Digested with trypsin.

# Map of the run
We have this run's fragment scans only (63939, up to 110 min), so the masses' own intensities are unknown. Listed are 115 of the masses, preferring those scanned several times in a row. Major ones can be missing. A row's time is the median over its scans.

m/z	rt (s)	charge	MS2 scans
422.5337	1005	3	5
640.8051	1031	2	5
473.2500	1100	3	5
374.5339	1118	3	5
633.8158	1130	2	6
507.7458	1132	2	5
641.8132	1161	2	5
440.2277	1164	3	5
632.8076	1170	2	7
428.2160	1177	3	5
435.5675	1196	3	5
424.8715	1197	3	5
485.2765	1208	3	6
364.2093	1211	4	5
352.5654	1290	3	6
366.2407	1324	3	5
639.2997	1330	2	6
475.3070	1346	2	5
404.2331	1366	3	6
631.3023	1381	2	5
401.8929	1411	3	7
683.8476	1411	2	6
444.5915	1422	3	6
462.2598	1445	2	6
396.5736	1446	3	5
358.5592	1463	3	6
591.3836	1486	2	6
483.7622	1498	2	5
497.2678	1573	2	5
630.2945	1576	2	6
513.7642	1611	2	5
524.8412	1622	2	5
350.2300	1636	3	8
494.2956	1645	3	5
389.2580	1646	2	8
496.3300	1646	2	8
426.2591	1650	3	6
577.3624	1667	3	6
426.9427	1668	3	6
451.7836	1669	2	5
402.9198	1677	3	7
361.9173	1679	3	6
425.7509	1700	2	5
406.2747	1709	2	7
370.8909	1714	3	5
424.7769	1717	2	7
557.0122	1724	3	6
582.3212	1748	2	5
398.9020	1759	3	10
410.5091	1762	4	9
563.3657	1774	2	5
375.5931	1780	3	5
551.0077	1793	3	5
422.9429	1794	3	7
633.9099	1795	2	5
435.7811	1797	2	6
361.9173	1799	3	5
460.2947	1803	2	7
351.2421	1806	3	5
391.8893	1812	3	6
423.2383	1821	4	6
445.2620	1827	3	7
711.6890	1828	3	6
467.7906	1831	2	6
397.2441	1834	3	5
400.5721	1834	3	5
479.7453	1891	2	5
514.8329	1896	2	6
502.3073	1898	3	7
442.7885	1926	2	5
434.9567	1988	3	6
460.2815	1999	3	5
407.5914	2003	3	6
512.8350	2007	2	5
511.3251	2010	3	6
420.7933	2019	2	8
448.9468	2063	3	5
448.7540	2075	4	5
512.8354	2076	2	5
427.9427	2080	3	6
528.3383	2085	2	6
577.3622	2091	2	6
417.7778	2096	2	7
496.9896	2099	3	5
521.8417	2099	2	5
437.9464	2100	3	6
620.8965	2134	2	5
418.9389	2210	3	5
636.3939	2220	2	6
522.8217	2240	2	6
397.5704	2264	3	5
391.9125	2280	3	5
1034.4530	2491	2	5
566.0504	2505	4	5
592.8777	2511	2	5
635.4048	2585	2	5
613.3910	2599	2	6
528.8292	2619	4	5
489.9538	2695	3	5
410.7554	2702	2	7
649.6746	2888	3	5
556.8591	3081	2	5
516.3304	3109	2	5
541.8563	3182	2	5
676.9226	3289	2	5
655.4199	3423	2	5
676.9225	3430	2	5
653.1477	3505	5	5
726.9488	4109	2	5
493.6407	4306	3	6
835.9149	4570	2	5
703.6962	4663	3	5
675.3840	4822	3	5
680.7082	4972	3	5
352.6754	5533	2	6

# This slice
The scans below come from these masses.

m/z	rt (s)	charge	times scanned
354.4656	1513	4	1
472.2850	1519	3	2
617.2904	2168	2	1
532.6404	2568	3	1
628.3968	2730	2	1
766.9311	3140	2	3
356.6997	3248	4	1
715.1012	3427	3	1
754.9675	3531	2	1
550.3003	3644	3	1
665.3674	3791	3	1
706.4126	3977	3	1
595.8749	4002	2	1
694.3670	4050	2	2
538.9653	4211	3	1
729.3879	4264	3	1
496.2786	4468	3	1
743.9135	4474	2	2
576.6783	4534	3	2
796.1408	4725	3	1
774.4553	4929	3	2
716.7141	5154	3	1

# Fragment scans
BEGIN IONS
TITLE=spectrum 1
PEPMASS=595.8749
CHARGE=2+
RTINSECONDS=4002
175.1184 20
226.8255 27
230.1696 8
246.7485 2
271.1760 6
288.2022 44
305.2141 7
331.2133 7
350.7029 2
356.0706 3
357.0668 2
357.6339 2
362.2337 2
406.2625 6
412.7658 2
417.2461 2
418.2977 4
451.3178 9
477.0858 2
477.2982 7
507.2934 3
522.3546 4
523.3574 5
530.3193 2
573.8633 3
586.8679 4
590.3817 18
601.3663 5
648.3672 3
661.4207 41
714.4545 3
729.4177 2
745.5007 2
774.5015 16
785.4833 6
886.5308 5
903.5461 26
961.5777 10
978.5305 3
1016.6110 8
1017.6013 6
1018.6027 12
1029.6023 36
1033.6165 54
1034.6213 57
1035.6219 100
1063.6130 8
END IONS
Peak assignments: y1 +R at 175.1184, y2 +L at 288.2022, y3 +E at 417.2461, y5 +AI at 601.3663, y6 +L at 714.4545, y7 +A at 785.4833, b1 +[+304.2071]-T at 406.2625, b2 +A at 477.2982, b3 +L at 590.3817, b4 +A at 661.4207, b5 +I at 774.5015, b6 +E at 903.5461, y2-NH3 at 271.1760, precursor-H2O 2+ at 586.8679, whole tag at 305.2141
Interpretation: [+304.2071]-TALAIELR (confident)

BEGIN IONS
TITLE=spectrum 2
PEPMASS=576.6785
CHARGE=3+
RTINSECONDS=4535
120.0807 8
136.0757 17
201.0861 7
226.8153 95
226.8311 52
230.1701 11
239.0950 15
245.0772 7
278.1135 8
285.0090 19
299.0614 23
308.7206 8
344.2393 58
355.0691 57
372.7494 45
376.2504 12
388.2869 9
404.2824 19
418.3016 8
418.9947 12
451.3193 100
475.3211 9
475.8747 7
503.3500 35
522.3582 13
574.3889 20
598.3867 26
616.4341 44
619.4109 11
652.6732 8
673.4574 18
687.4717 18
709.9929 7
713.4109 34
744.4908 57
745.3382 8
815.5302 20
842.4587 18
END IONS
Peak assignments: y1 +K[+304.2071] at 451.3193, y2 +F at 598.3867, y3 +D at 713.4109, y4 +E at 842.4587, b1 +[+304.2071]-V at 404.2824, b2 +V at 503.3500, b3 +L at 616.4341, b4 +A at 687.4717, b5 +G at 744.4908, b6 +A at 815.5302, AE internal at 201.0861, ED internal at 245.0772, immonium F at 120.0807
Interpretation: [+304.2071]-VVLAGAAEDFK[+304.2071] (confident)

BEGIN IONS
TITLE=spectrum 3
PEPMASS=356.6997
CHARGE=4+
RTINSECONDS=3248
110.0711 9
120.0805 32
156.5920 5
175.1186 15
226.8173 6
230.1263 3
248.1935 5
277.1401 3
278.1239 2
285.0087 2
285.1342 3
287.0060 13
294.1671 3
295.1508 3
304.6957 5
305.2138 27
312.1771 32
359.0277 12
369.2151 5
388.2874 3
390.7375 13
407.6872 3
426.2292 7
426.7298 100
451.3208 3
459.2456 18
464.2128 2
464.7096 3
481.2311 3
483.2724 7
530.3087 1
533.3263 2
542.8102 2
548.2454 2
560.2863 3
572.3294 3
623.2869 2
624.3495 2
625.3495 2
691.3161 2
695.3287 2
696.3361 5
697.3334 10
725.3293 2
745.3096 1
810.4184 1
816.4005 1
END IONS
Peak assignments: y1 +R at 175.1186, y2 +H at 312.1771, y2 2+ at 156.5920, y3 +F at 459.2456, y3 2+ at 230.1263, y4 +L at 572.3294, y6 +ED at 816.4005, b2 2+ +[+304.2071]-FR at 304.6957, b3 2+ +E at 369.2151, b4 2+ +D at 426.7298, b5 2+ +L at 483.2724, y2-H2O at 294.1671, y2-NH3 at 295.1508, FH internal at 285.1342, immonium H at 110.0711, immonium F at 120.0805, whole tag at 305.2138
Interpretation: [+304.2071]-FREDLFHR (confident)

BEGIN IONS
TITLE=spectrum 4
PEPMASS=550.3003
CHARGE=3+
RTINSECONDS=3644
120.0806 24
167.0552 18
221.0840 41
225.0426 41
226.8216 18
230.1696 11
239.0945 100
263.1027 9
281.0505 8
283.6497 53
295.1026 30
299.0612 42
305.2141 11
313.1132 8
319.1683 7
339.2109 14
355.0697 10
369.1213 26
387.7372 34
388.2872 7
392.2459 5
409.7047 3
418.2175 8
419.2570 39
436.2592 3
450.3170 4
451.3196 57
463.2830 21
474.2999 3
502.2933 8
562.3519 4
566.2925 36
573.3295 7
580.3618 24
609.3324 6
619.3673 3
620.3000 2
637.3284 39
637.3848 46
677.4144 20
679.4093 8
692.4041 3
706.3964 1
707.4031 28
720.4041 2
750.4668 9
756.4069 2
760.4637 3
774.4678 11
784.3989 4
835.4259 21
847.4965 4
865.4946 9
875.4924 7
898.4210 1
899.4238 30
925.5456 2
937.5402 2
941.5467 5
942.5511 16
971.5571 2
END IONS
Peak assignments: y1 +K[+304.2071] at 451.3196, y2 +E at 580.3618, y3 +G at 637.3848, y4 +L at 750.4668, y5 +D at 865.4946, b1 +[+304.2071]-N at 419.2570, b2 +M[+15.9949] at 566.2925, b3 +A at 637.3284, b4 +F at 784.3989, b5 +D at 899.4238, y2-H2O at 562.3519, y3-H2O at 619.3673, b2-CH4SO at 502.2933, b3-CH4SO at 573.3295, b3-NH3 at 620.3000, b4-CH4SO at 720.4041, b5-CH4SO at 835.4259, a3 at 609.3324, a4 at 756.4069, immonium F at 120.0806, whole tag at 305.2141
Interpretation: [+304.2071]-NM[+15.9949]AFDLGEK[+304.2071] (confident)
Another precursor seems to contribute: [+304.2071]-SAPFPAPPEK[+304.2071] [z=3] - b2 at 463.2830, y3 at 677.4144, b4 at 707.4031, y4 at 774.4678, b6 at 875.4924, y6 at 942.5511

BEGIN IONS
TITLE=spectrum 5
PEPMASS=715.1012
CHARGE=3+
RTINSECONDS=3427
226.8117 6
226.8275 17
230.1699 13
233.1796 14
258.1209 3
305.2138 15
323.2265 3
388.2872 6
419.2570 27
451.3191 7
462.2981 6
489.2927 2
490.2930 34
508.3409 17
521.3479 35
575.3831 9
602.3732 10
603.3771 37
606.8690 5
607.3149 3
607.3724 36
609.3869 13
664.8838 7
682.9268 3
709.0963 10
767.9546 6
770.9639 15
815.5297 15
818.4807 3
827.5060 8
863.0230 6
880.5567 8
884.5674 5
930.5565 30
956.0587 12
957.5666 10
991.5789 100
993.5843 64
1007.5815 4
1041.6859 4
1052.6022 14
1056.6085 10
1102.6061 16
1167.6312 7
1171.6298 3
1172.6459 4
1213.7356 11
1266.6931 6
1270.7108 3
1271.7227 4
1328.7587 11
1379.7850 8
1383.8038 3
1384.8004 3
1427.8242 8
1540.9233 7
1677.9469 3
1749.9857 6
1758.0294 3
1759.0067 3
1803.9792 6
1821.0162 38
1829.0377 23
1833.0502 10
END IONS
Peak assignments: y1 +K[+304.2071] at 451.3191, y2 +G at 508.3409, y3 +T at 609.3869, y4 +K[+304.2071] at 1041.6859, y4 2+ at 521.3479, y6 +GD at 1213.7356, y6 2+ at 607.3724, y7 +D at 1328.7587, y7 2+ at 664.8838, y8 +V at 1427.8242, y9 +L at 1540.9233, y9 2+ at 770.9639, y10 2+ +I at 827.5060, y11 2+ +A at 863.0230, b1 +[+304.2071]-N at 419.2570, b2 +A at 490.2930, b3 +I at 603.3771, b5 +LV at 815.5297, b6 +D at 930.5565, b8 +GD at 1102.6061, b9 2+ +K[+304.2071] at 767.9546, b10 2+ +T at 818.4807, a2 at 462.2981, a3 at 575.3831, precursor-H2O 3+ at 709.0963, whole tag at 305.2138
Interpretation: [+304.2071]-NAILVDGDK[+304.2071]TGK[+304.2071] (confident)

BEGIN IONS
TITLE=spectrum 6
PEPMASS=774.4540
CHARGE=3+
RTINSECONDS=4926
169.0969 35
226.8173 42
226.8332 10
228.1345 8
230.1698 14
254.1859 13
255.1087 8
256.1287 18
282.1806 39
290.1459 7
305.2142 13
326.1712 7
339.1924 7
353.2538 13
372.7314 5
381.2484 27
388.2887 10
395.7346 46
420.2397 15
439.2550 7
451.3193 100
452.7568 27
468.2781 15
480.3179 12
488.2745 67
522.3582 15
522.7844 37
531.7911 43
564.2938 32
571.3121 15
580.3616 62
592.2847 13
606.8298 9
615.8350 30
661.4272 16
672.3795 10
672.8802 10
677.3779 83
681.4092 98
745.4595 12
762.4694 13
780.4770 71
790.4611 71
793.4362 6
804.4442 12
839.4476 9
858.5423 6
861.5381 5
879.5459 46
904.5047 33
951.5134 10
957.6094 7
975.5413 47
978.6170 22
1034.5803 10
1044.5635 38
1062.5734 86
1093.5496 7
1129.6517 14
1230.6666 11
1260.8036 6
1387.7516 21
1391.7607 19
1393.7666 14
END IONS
Peak assignments: y1 +K[+304.2071] at 451.3193, y2 +E at 580.3616, y3 +T at 681.4092, y4 +V at 780.4770, y5 +V at 879.5459, y6 +V at 978.6170, b3 +[+304.2071]-SGD at 564.2938, b4 +L at 677.3779, b5 +I at 790.4611, b6 +N at 904.5047, b7 +A at 975.5413, b8 +S at 1062.5734, b10 +PA at 1230.6666, y4-H2O at 762.4694, y5-H2O at 861.5381, b8-H2O at 1044.5635, a8 at 1034.5803, PA internal at 169.0969, IN internal at 228.1345, ASP internal at 256.1287, PAI internal at 282.1806, PAIV internal at 381.2484, PAIVV internal at 480.3179, whole tag at 305.2142
Interpretation: [+304.2071]-SGDLINASPAIVVVTEK[+304.2071] (confident)
Another precursor seems to contribute: [+304.2071]-DGDVLFFK[+304.2071] [z=2] - b3 at 592.2847, y3 at 745.4595, b5 at 804.4442, y4 at 858.5423, b6 at 951.5134, y5 at 957.6094, y7 at 1129.6517

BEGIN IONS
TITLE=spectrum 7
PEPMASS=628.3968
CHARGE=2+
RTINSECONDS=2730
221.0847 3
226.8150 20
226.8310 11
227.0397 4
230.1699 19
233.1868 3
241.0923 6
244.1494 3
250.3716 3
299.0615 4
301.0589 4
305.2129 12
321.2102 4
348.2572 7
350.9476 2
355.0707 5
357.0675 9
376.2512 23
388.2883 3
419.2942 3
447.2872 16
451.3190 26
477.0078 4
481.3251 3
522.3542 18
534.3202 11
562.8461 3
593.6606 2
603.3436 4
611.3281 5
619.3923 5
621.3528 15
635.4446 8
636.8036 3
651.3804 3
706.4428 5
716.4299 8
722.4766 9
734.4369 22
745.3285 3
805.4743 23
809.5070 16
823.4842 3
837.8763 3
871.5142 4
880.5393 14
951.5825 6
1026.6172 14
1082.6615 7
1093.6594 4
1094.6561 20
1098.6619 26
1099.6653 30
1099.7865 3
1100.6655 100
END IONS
Peak assignments: y1 +K[+304.2071] at 451.3190, y2 +A at 522.3542, y3 +L at 635.4446, y4 +S at 722.4766, y5 +S at 809.5070, y6 +A at 880.5393, b1 +[+304.2071]-A at 376.2512, b2 +A at 447.2872, b3 +S at 534.3202, b4 +S at 621.3528, b5 +L at 734.4369, b6 +A at 805.4743, b4-H2O at 603.3436, b5-H2O at 716.4299, a1 at 348.2572, a2 at 419.2942, a5 at 706.4428, precursor-H2O 2+ at 619.3923, whole tag at 305.2129
Interpretation: [+304.2071]-AASSLAK[+304.2071] (confident)

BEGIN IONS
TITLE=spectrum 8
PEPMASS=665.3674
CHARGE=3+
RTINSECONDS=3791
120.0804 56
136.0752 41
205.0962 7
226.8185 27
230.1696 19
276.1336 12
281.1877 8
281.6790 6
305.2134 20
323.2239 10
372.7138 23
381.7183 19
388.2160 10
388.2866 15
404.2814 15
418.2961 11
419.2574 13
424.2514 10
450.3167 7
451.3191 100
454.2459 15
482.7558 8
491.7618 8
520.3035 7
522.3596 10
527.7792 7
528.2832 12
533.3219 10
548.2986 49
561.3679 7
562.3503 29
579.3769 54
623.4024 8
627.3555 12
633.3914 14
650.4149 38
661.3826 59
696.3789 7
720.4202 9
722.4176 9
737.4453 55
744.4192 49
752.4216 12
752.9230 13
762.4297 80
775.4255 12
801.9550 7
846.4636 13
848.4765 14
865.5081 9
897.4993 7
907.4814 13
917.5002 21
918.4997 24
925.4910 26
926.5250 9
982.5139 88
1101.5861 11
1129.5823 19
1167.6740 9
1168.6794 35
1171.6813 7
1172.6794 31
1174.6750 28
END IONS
Peak assignments: y1 +K[+304.2071] at 451.3191, y2 +Q at 579.3769, y3 +A at 650.4149, y4 +S at 737.4453, y5 +Q at 865.5081, b1 +[+304.2071]-N at 419.2574, b2 +E at 548.2986, b3 +L at 661.3826, b4 +T at 762.4297, b5 +Y at 925.4910, b6 +G at 982.5139, b7 +F at 1129.5823, y2-H2O at 561.3679, y2-NH3 at 562.3503, y2-NH3 2+ at 281.6790, y4-NH3 at 720.4202, y5-NH3 at 848.4765, y5-H2O 2+ at 424.2514, b4-H2O at 744.4192, b5-H2O at 907.4814, a2 at 520.3035, a3 at 633.3914, a5 at 897.4993, a7 at 1101.5861, GF internal at 205.0962, FQ internal at 276.1336, immonium F at 120.0804, immonium Y at 136.0752, whole tag at 305.2134
Interpretation: [+304.2071]-NELTYGFQSAQK[+304.2071] (confident)

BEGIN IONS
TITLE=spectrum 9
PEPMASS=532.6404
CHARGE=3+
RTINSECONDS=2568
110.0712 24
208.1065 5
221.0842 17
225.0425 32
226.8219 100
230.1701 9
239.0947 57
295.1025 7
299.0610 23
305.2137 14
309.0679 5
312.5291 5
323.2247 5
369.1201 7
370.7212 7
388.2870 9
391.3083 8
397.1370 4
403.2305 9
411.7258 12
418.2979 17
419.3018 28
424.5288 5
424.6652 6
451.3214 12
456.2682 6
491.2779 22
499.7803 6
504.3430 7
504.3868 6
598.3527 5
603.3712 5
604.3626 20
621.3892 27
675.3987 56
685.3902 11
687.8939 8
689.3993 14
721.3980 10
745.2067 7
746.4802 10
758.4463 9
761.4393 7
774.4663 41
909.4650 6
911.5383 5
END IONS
Peak assignments: y1 +K[+304.2071] at 451.3214, y2 +M[+15.9949] at 598.3527, y3 +S at 685.3902, y4 2+ +H at 411.7258, b2 +[+304.2071]-AD at 491.2779, b3 +I at 604.3626, b4 +A at 675.3987, b5 +V at 774.4663, b6 +H at 911.5383, b6 2+ at 456.2682, b7 2+ +S at 499.7803, y3-CH4SO at 621.3892, y4-CH4SO at 758.4463, immonium H at 110.0712, whole tag at 305.2137
Interpretation: [+304.2071]-ADIAVHSM[+15.9949]K[+304.2071] (confident)

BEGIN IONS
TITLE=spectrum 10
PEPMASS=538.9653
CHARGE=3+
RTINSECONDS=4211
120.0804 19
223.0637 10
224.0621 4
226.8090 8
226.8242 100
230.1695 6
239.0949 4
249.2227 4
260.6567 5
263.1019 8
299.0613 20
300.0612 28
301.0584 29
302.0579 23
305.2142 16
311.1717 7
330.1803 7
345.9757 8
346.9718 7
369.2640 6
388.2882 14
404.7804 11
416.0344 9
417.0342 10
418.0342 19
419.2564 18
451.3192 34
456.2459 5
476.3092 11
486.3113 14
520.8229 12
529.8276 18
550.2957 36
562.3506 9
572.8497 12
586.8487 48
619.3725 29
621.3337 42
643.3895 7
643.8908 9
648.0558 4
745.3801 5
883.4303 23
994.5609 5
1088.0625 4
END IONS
Peak assignments: y1 +K[+304.2071] at 451.3192, y2 +E[-18.0106] at 562.3506, y3 +G at 619.3725, b1 +[+304.2071]-N at 419.2564, b2 +M at 550.2957, b3 +A at 621.3337, b5 +FD at 883.4303, immonium F at 120.0804, whole tag at 305.2142
Interpretation: [+304.2071]-NMAFDLGE[-18.0106]K[+304.2071] (fairly confident)

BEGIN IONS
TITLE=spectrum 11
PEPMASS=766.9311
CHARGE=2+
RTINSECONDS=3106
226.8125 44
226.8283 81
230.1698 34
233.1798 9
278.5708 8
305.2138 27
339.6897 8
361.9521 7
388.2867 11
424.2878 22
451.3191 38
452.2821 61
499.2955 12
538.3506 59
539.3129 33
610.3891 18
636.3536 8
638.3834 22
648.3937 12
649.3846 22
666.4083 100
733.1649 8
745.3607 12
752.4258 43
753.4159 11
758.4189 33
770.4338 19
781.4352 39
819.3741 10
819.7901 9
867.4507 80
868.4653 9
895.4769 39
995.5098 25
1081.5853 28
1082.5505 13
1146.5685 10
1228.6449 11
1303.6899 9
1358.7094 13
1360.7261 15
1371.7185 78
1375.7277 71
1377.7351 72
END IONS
Peak assignments: y1 +K[+304.2071] at 451.3191, y2 +S at 538.3506, y3 +Q at 666.4083, y4 +N[+0.9840] at 781.4352, y5 +N at 895.4769, y7 +SV at 1081.5853, b1 +[+304.2071]-F at 452.2821, b2 +S at 539.3129, b3 +V at 638.3834, b4 +N at 752.4258, b5 +N[+0.9840] at 867.4507, b6 +Q at 995.5098, b7 +S at 1082.5505, y3-H2O at 648.3937, y3-NH3 at 649.3846, a1 at 424.2878, a3 at 610.3891, precursor-NH3 2+ at 758.4189, whole tag at 305.2138
Interpretation: [+304.2071]-FSVNN[+0.9840]QSK[+304.2071] (confident)

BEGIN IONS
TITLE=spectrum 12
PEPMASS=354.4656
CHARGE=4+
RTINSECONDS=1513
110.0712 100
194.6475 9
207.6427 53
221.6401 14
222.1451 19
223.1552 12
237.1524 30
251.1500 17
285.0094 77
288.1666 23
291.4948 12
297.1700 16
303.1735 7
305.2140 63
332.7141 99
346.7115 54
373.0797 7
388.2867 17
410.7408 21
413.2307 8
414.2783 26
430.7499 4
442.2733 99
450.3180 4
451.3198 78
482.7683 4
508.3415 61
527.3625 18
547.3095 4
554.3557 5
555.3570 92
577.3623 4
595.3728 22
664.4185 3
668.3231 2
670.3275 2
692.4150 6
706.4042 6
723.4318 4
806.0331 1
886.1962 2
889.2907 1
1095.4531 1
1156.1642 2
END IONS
Peak assignments: y1 +K[+304.2071] at 451.3198, y2 +G at 508.3415, y3 +S at 595.3728, y4 +Q at 723.4318, y5 2+ +H at 430.7499, b1 +[+304.2071]-H at 442.2733, b1 2+ at 221.6401, b2 +L at 555.3570, b3 +H at 692.4150, b3 2+ at 346.7115, b4 2+ +Q at 410.7408, b5 3+ +S at 303.1735, b6 2+ +G at 482.7683, y3-H2O at 577.3623, y4-NH3 at 706.4042, a1 at 414.2783, a2 at 527.3625, a3 at 664.4185, LH-CO internal at 223.1552, LH internal at 251.1500, immonium H at 110.0712, whole tag at 305.2140
Interpretation: [+304.2071]-HLHQSGK[+304.2071] (confident)

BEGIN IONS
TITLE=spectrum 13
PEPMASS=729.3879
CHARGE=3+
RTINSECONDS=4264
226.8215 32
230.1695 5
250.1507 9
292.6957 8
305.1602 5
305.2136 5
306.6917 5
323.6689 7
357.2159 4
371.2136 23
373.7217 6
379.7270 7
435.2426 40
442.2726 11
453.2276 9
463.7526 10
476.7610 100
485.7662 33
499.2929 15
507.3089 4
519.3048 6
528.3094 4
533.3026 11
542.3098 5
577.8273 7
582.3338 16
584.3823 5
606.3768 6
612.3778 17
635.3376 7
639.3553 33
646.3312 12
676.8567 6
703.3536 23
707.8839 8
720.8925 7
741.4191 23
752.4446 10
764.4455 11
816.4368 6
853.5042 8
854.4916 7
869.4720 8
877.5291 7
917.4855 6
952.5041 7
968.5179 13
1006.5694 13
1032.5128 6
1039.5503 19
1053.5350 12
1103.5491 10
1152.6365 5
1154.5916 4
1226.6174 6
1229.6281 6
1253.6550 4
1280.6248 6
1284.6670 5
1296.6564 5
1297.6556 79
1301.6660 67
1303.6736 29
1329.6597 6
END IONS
Peak assignments: y6 at 646.3312, y6 2+ at 323.6689, y7 +G at 703.3536, y8 +L at 816.4368, y9 +T at 917.4855, y10 +D at 1032.5128, y11 +A at 1103.5491, b1 +[+304.2071]-H at 442.2726, b2 +G at 499.2929, b2 2+ at 250.1507, b3 +L at 612.3778, b3 2+ at 306.6917, b4 +E at 741.4191, b4 2+ at 371.2136, b5 +Q at 869.4720, b6 2+ +T at 485.7662, b7 2+ +I at 542.3098, b8 2+ +A at 577.8273, b9 2+ +D at 635.3376, y6-CH4SO at 582.3338, y7-CH4SO at 639.3553, y8-CH4SO at 752.4446, y10-CH4SO at 968.5179, y11-CH4SO at 1039.5503, y12-CH4SO at 1152.6365, b6-H2O 2+ at 476.7610, b7-H2O 2+ at 533.3026, b10-H2O 2+ at 676.8567, a3 at 584.3823, whole tag at 305.2136
Interpretation: [+304.2071]-HGLEQTIADTLGPGGIM[+15.9949]R (fairly confident)

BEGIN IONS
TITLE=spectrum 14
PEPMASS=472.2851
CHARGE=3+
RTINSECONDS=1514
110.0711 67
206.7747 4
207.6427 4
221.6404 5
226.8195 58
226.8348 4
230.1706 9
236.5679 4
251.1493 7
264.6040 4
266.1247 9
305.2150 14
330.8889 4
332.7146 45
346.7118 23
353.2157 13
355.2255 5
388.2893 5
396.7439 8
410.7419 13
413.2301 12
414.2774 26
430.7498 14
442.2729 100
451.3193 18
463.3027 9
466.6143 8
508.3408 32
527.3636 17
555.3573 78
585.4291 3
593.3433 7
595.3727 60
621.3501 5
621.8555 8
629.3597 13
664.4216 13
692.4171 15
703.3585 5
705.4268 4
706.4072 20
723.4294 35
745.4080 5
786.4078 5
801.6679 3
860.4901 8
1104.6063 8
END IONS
The same neutral mass as scan 12, in a different charge state and at about the same time. Shared peaks include scan 12's b3, b3 2+, b4 2+, y1, y2, y3, y4 and y5 2+.
Peak assignments: y1 +K[+304.2071] at 451.3193, y2 +G at 508.3408, y3 +S at 595.3727, y4 +Q at 723.4294, y5 +H at 860.4901, y5 2+ at 430.7498, b1 +[+304.2071]-H at 442.2729, b1 2+ at 221.6404, b2 +L at 555.3573, b3 +H at 692.4171, b3 2+ at 346.7118, b4 2+ +Q at 410.7419, y4-H2O at 705.4268, y4-NH3 at 706.4072, y4-H2O 2+ at 353.2157, a1 at 414.2774, a2 at 527.3636, a3 at 664.4216, precursor-NH3 3+ at 466.6143, LH internal at 251.1493, HQ internal at 266.1247, immonium H at 110.0711, whole tag at 305.2150
Interpretation: [+304.2071]-HLHQSGK[+304.2071] (confident)

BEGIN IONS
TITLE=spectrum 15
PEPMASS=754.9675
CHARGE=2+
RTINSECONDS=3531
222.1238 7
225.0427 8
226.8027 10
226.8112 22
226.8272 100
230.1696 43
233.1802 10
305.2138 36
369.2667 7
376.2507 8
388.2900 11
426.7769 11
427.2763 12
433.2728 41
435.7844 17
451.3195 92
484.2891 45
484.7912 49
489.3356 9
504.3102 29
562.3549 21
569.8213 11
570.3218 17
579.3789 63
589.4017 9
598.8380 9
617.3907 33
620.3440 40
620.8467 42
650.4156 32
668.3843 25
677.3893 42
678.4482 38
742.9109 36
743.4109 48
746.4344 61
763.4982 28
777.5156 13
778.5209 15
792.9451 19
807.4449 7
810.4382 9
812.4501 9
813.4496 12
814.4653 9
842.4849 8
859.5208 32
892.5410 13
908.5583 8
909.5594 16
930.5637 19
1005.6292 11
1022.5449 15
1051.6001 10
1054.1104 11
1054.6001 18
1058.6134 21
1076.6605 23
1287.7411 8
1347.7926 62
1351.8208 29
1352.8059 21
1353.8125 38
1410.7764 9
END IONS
Peak assignments: y1 +K[+304.2071] at 451.3195, y2 +Q at 579.3789, y3 +A at 650.4156, y4 +L at 763.4982, y5 +E at 892.5410, y6 +L at 1005.6292, y7 +A at 1076.6605, b1 +[+304.2071]-Q at 433.2728, b2 +A at 504.3102, b3 +L at 617.3907, b4 +E at 746.4344, b5 +L at 859.5208, b6 +A at 930.5637, b7 +Q at 1058.6134, y2-NH3 at 562.3549, a3 at 589.4017, whole tag at 305.2138
Interpretation: [+304.2071]-QALELAQK[+304.2071] (confident)

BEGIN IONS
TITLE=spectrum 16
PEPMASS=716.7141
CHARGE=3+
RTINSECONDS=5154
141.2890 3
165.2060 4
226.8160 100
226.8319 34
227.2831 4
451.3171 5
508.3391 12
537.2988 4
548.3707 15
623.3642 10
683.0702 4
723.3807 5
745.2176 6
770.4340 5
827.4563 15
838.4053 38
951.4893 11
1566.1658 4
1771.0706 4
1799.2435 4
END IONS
Peak assignments: y1 +K[+304.2071] at 451.3171, y2 +G at 508.3391, y3 +D at 623.3642, y4 +F at 770.4340, y5 +G at 827.4563, b2 +[+304.2071]-MT at 537.2988, b3 +W at 723.3807, b4 +D at 838.4053, b5 +I at 951.4893
Interpretation: [+304.2071]-MTWDIQEIGFDGK[+304.2071] (confident)

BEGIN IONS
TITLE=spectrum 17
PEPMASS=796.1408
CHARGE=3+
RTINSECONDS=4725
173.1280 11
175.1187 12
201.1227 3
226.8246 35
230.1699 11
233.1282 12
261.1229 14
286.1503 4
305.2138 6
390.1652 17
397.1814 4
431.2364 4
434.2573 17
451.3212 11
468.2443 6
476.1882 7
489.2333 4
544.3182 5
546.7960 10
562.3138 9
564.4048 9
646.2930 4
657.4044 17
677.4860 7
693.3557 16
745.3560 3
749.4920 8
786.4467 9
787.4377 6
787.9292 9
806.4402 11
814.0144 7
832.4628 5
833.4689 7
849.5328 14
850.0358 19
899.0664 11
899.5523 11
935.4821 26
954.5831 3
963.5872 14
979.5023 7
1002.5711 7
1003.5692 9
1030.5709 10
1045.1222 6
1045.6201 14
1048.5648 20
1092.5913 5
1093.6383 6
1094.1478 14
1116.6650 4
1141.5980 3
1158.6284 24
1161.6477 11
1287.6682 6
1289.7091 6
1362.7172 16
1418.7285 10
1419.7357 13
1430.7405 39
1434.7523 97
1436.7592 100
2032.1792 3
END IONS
Peak assignments: y1 +K[+304.2071] at 451.3212, y2 +I at 564.4048, y3 +I at 677.4860, y11 2+ at 749.4920, y12 2+ +E at 814.0144, y13 2+ +A at 849.5328, y14 2+ +V at 899.0664, y15 2+ +E at 963.5872, y16 2+ +Y at 1045.1222, y17 2+ +P at 1093.6383, b2 +TV at 201.1227, b10 at 1158.6284, y15-H2O 2+ at 954.5831, b10-NH3 at 1141.5980, a2 at 173.1280, whole tag at 305.2138, y13 2+ iso1 at 850.0358, y16 2+ iso1 at 1045.6201, y17 2+ iso1 at 1094.1478
Interpretation: TVPYEVAEIRPQVGGIIIK[+304.2071] (confident)

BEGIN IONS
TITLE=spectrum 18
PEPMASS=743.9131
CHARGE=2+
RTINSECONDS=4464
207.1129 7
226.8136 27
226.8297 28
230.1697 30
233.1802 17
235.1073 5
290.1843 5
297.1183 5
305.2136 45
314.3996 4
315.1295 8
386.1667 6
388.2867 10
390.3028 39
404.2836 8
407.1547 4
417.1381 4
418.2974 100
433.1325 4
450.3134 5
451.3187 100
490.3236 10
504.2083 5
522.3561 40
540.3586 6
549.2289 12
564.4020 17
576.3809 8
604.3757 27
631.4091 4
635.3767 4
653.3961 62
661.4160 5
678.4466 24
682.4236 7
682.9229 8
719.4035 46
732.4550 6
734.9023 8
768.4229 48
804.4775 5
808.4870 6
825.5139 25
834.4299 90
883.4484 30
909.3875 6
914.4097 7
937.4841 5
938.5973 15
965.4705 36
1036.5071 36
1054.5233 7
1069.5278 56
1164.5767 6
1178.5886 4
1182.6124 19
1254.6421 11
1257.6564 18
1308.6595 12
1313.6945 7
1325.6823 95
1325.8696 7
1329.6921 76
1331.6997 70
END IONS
Peak assignments: y1 +K[+304.2071] at 451.3187, y2 +A at 522.3561, y3 +M at 653.3961, y4 +D at 768.4229, y5 +D at 883.4484, y6 +W at 1069.5278, b1 +[+304.2071]-L at 418.2974, b2 +W at 604.3757, b3 +D at 719.4035, b4 +D at 834.4299, b5 +M at 965.4705, b6 +A at 1036.5071, a1 at 390.3028, a2 at 576.3809, precursor-H2O 2+ at 734.9023, WDD internal at 417.1381, whole tag at 305.2136
Interpretation: [+304.2071]-LWDDMAK[+304.2071] (confident)

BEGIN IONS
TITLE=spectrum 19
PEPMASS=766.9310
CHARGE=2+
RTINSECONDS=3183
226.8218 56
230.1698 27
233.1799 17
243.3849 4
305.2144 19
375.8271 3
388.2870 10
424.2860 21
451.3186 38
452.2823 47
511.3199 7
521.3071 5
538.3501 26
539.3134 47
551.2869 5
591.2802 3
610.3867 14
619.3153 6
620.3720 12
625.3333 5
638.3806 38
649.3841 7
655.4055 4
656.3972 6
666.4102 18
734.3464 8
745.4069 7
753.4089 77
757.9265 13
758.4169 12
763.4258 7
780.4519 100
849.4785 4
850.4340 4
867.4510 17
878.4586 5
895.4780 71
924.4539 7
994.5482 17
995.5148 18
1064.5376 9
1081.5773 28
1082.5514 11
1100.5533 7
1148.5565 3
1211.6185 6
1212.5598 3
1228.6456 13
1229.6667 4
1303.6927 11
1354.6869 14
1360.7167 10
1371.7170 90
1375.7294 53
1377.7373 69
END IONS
Same precursor as scan 11. A modification may sit on another residue here, which would move the fragments between the two sites. Shared peaks include scan 11's b5, b6, b7, y1, y2, y3, y5 and y7.
Peak assignments: y1 +K[+304.2071] at 451.3186, y2 +S at 538.3501, y3 +Q at 666.4102, y4 +N at 780.4519, y5 +N[+0.9840] at 895.4780, y6 +V at 994.5482, y7 +S at 1081.5773, b1 +[+304.2071]-F at 452.2823, b2 +S at 539.3134, b3 +V at 638.3806, b4 +N[+0.9840] at 753.4089, b5 +N at 867.4510, b6 +Q at 995.5148, b7 +S at 1082.5514, y3-NH3 at 649.3841, y4-NH3 at 763.4258, y5-NH3 at 878.4586, b2-H2O at 521.3071, b3-H2O at 620.3720, b7-H2O at 1064.5376, a1 at 424.2860, a2 at 511.3199, a3 at 610.3867, precursor-H2O 2+ at 757.9265, precursor-NH3 2+ at 758.4169, whole tag at 305.2144
Interpretation: [+304.2071]-FSVN[+0.9840]NQSK[+304.2071] (confident)

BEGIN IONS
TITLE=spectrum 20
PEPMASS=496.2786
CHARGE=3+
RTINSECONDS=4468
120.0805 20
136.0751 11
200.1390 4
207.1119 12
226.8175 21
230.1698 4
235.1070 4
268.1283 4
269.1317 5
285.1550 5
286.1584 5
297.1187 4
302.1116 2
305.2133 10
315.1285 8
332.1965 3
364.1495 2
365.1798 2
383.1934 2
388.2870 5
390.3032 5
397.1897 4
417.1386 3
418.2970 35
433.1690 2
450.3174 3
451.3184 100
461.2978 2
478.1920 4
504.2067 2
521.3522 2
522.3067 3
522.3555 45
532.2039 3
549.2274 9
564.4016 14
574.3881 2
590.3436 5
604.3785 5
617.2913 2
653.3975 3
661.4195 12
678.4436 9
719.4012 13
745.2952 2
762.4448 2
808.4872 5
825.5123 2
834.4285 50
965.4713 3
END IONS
Same neutral mass as scan 18, in a different charge state and at about the same time. The peaks in common include scan 18's b1, b2, b3, b4, b5, y1, y2 and y3.
Peak assignments: y1 +K[+304.2071] at 451.3184, y2 +A at 522.3555, y3 +M at 653.3975, b1 +[+304.2071]-L at 418.2970, b2 +W at 604.3785, b3 +D at 719.4012, b4 +D at 834.4285, b5 +M at 965.4713, a1 at 390.3032, WD internal at 302.1116, WDD internal at 417.1386, whole tag at 305.2133
Interpretation: [+304.2071]-LWDDMAK[+304.2071] (confident)

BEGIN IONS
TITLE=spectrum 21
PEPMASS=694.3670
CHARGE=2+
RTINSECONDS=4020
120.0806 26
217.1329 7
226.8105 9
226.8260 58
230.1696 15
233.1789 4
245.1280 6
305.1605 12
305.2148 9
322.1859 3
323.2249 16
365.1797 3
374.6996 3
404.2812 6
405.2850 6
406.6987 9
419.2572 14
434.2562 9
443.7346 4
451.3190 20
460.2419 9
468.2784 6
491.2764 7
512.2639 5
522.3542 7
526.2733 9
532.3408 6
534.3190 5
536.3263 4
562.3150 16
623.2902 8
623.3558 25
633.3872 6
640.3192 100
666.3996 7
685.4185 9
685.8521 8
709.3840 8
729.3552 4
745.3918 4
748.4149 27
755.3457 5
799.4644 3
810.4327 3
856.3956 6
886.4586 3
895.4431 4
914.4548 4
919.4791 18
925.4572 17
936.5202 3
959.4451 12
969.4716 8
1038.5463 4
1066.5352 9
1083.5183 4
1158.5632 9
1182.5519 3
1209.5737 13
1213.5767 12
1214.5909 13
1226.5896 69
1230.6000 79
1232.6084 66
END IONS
Peak assignments: y2 +FR at 322.1859, y4 +GF at 526.2733, y5 +N at 640.3192, y6 +D at 755.3457, y7 +T at 856.3956, y8 +L at 969.4716, b1 +[+304.2071]-N at 419.2572, b2 +L at 532.3408, b3 +T at 633.3872, b4 +D at 748.4149, b6 +NG at 919.4791, y2-NH3 at 305.1605, y5-NH3 at 623.2902, precursor-NH3 2+ at 685.8521, immonium F at 120.0806, whole tag at 305.2148
Interpretation: [+304.2071]-NLTDNGFFR (confident)

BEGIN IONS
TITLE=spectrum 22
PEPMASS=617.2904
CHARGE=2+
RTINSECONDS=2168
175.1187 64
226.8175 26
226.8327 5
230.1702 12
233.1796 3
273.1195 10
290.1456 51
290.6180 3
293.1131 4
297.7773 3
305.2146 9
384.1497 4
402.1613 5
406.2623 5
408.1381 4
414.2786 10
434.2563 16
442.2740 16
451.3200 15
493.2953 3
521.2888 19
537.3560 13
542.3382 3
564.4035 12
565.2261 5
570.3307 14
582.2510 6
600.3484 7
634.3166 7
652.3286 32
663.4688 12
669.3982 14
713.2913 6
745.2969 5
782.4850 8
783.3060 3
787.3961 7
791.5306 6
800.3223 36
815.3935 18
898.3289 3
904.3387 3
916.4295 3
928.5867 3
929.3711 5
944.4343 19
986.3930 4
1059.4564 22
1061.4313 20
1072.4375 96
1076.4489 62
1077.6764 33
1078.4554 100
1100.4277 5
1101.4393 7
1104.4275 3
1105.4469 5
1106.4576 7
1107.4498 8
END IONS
Peak assignments: y1 +R at 175.1187, y2 +D at 290.1456, y4 +YE at 582.2510, y5 +M at 713.2913, y6 +S at 800.3223, b1 +[+304.2071]-E at 434.2563, b2 +S at 521.2888, b3 +M at 652.3286, b4 +Y at 815.3935, b5 +E at 944.4343, b6 +D at 1059.4564, y2-NH3 at 273.1195, y3-NH3 at 402.1613, y4-NH3 at 565.2261, b3-H2O at 634.3166, a1 at 406.2623, a2 at 493.2953, a4 at 787.3961, YED internal at 408.1381, whole tag at 305.2146
Interpretation: [+304.2071]-ESMYEDR (confident)

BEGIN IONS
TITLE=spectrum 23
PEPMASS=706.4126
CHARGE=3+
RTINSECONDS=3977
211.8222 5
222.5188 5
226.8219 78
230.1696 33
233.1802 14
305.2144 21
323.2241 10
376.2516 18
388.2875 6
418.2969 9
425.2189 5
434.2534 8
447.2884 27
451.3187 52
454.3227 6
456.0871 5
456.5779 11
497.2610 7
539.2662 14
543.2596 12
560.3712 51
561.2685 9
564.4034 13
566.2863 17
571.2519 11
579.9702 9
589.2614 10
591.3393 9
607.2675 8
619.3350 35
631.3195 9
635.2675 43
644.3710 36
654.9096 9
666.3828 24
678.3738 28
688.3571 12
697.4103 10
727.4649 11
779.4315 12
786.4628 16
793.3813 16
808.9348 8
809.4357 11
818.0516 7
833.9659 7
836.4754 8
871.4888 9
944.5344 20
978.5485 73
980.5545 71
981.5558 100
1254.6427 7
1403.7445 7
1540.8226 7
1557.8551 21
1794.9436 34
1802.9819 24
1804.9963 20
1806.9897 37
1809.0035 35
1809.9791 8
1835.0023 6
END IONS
Peak assignments: y1 +K[+304.2071] at 451.3187, y2 +L at 564.4034, y3 +Y at 727.4649, y8 2+ at 666.3828, y10 +PE at 1557.8551, y10 2+ at 779.4315, y12 2+ +AI at 871.4888, b1 +[+304.2071]-A at 376.2516, b2 +A at 447.2884, b3 +I at 560.3712, b5 +PE at 786.4628, b12 2+ at 833.9659, y10-NH3 at 1540.8226, whole tag at 305.2144
Interpretation: [+304.2071]-AAIPEYGREVYLK[+304.2071] (confident)

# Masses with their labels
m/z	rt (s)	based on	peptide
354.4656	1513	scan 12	[+304.2071]-HLHQSGK[+304.2071]
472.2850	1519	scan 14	[+304.2071]-HLHQSGK[+304.2071]
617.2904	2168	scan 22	[+304.2071]-ESMYEDR
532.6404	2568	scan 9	[+304.2071]-ADIAVHSM[+15.9949]K[+304.2071]
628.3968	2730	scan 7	[+304.2071]-AASSLAK[+304.2071]
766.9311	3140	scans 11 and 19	[+304.2071]-FSVN[+0.9840]NQSK[+304.2071]
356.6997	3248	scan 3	[+304.2071]-FREDLFHR
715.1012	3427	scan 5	[+304.2071]-NAILVDGDK[+304.2071]TGK[+304.2071]
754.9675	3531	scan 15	[+304.2071]-QALELAQK[+304.2071]
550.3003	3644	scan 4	[+304.2071]-NM[+15.9949]AFDLGEK[+304.2071]
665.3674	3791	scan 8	[+304.2071]-NELTYGFQSAQK[+304.2071]
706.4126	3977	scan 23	[+304.2071]-AAIPEYGREVYLK[+304.2071]
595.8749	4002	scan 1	[+304.2071]-TALAIELR
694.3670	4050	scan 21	[+304.2071]-NLTDNGFFR
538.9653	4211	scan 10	[+304.2071]-NMAFDLGE[-18.0106]K[+304.2071]
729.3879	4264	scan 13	[+304.2071]-HGLEQTIADTLGPGGIM[+15.9949]R
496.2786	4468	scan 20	[+304.2071]-LWDDMAK[+304.2071]
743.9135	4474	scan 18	[+304.2071]-LWDDMAK[+304.2071]
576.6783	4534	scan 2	[+304.2071]-VVLAGAAEDFK[+304.2071]
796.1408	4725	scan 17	TVPYEVAEIRPQVGGIIIK[+304.2071]
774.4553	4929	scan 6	[+304.2071]-SGDLINASPAIVVVTEK[+304.2071]
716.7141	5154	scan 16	[+304.2071]-MTWDIQEIGFDGK[+304.2071]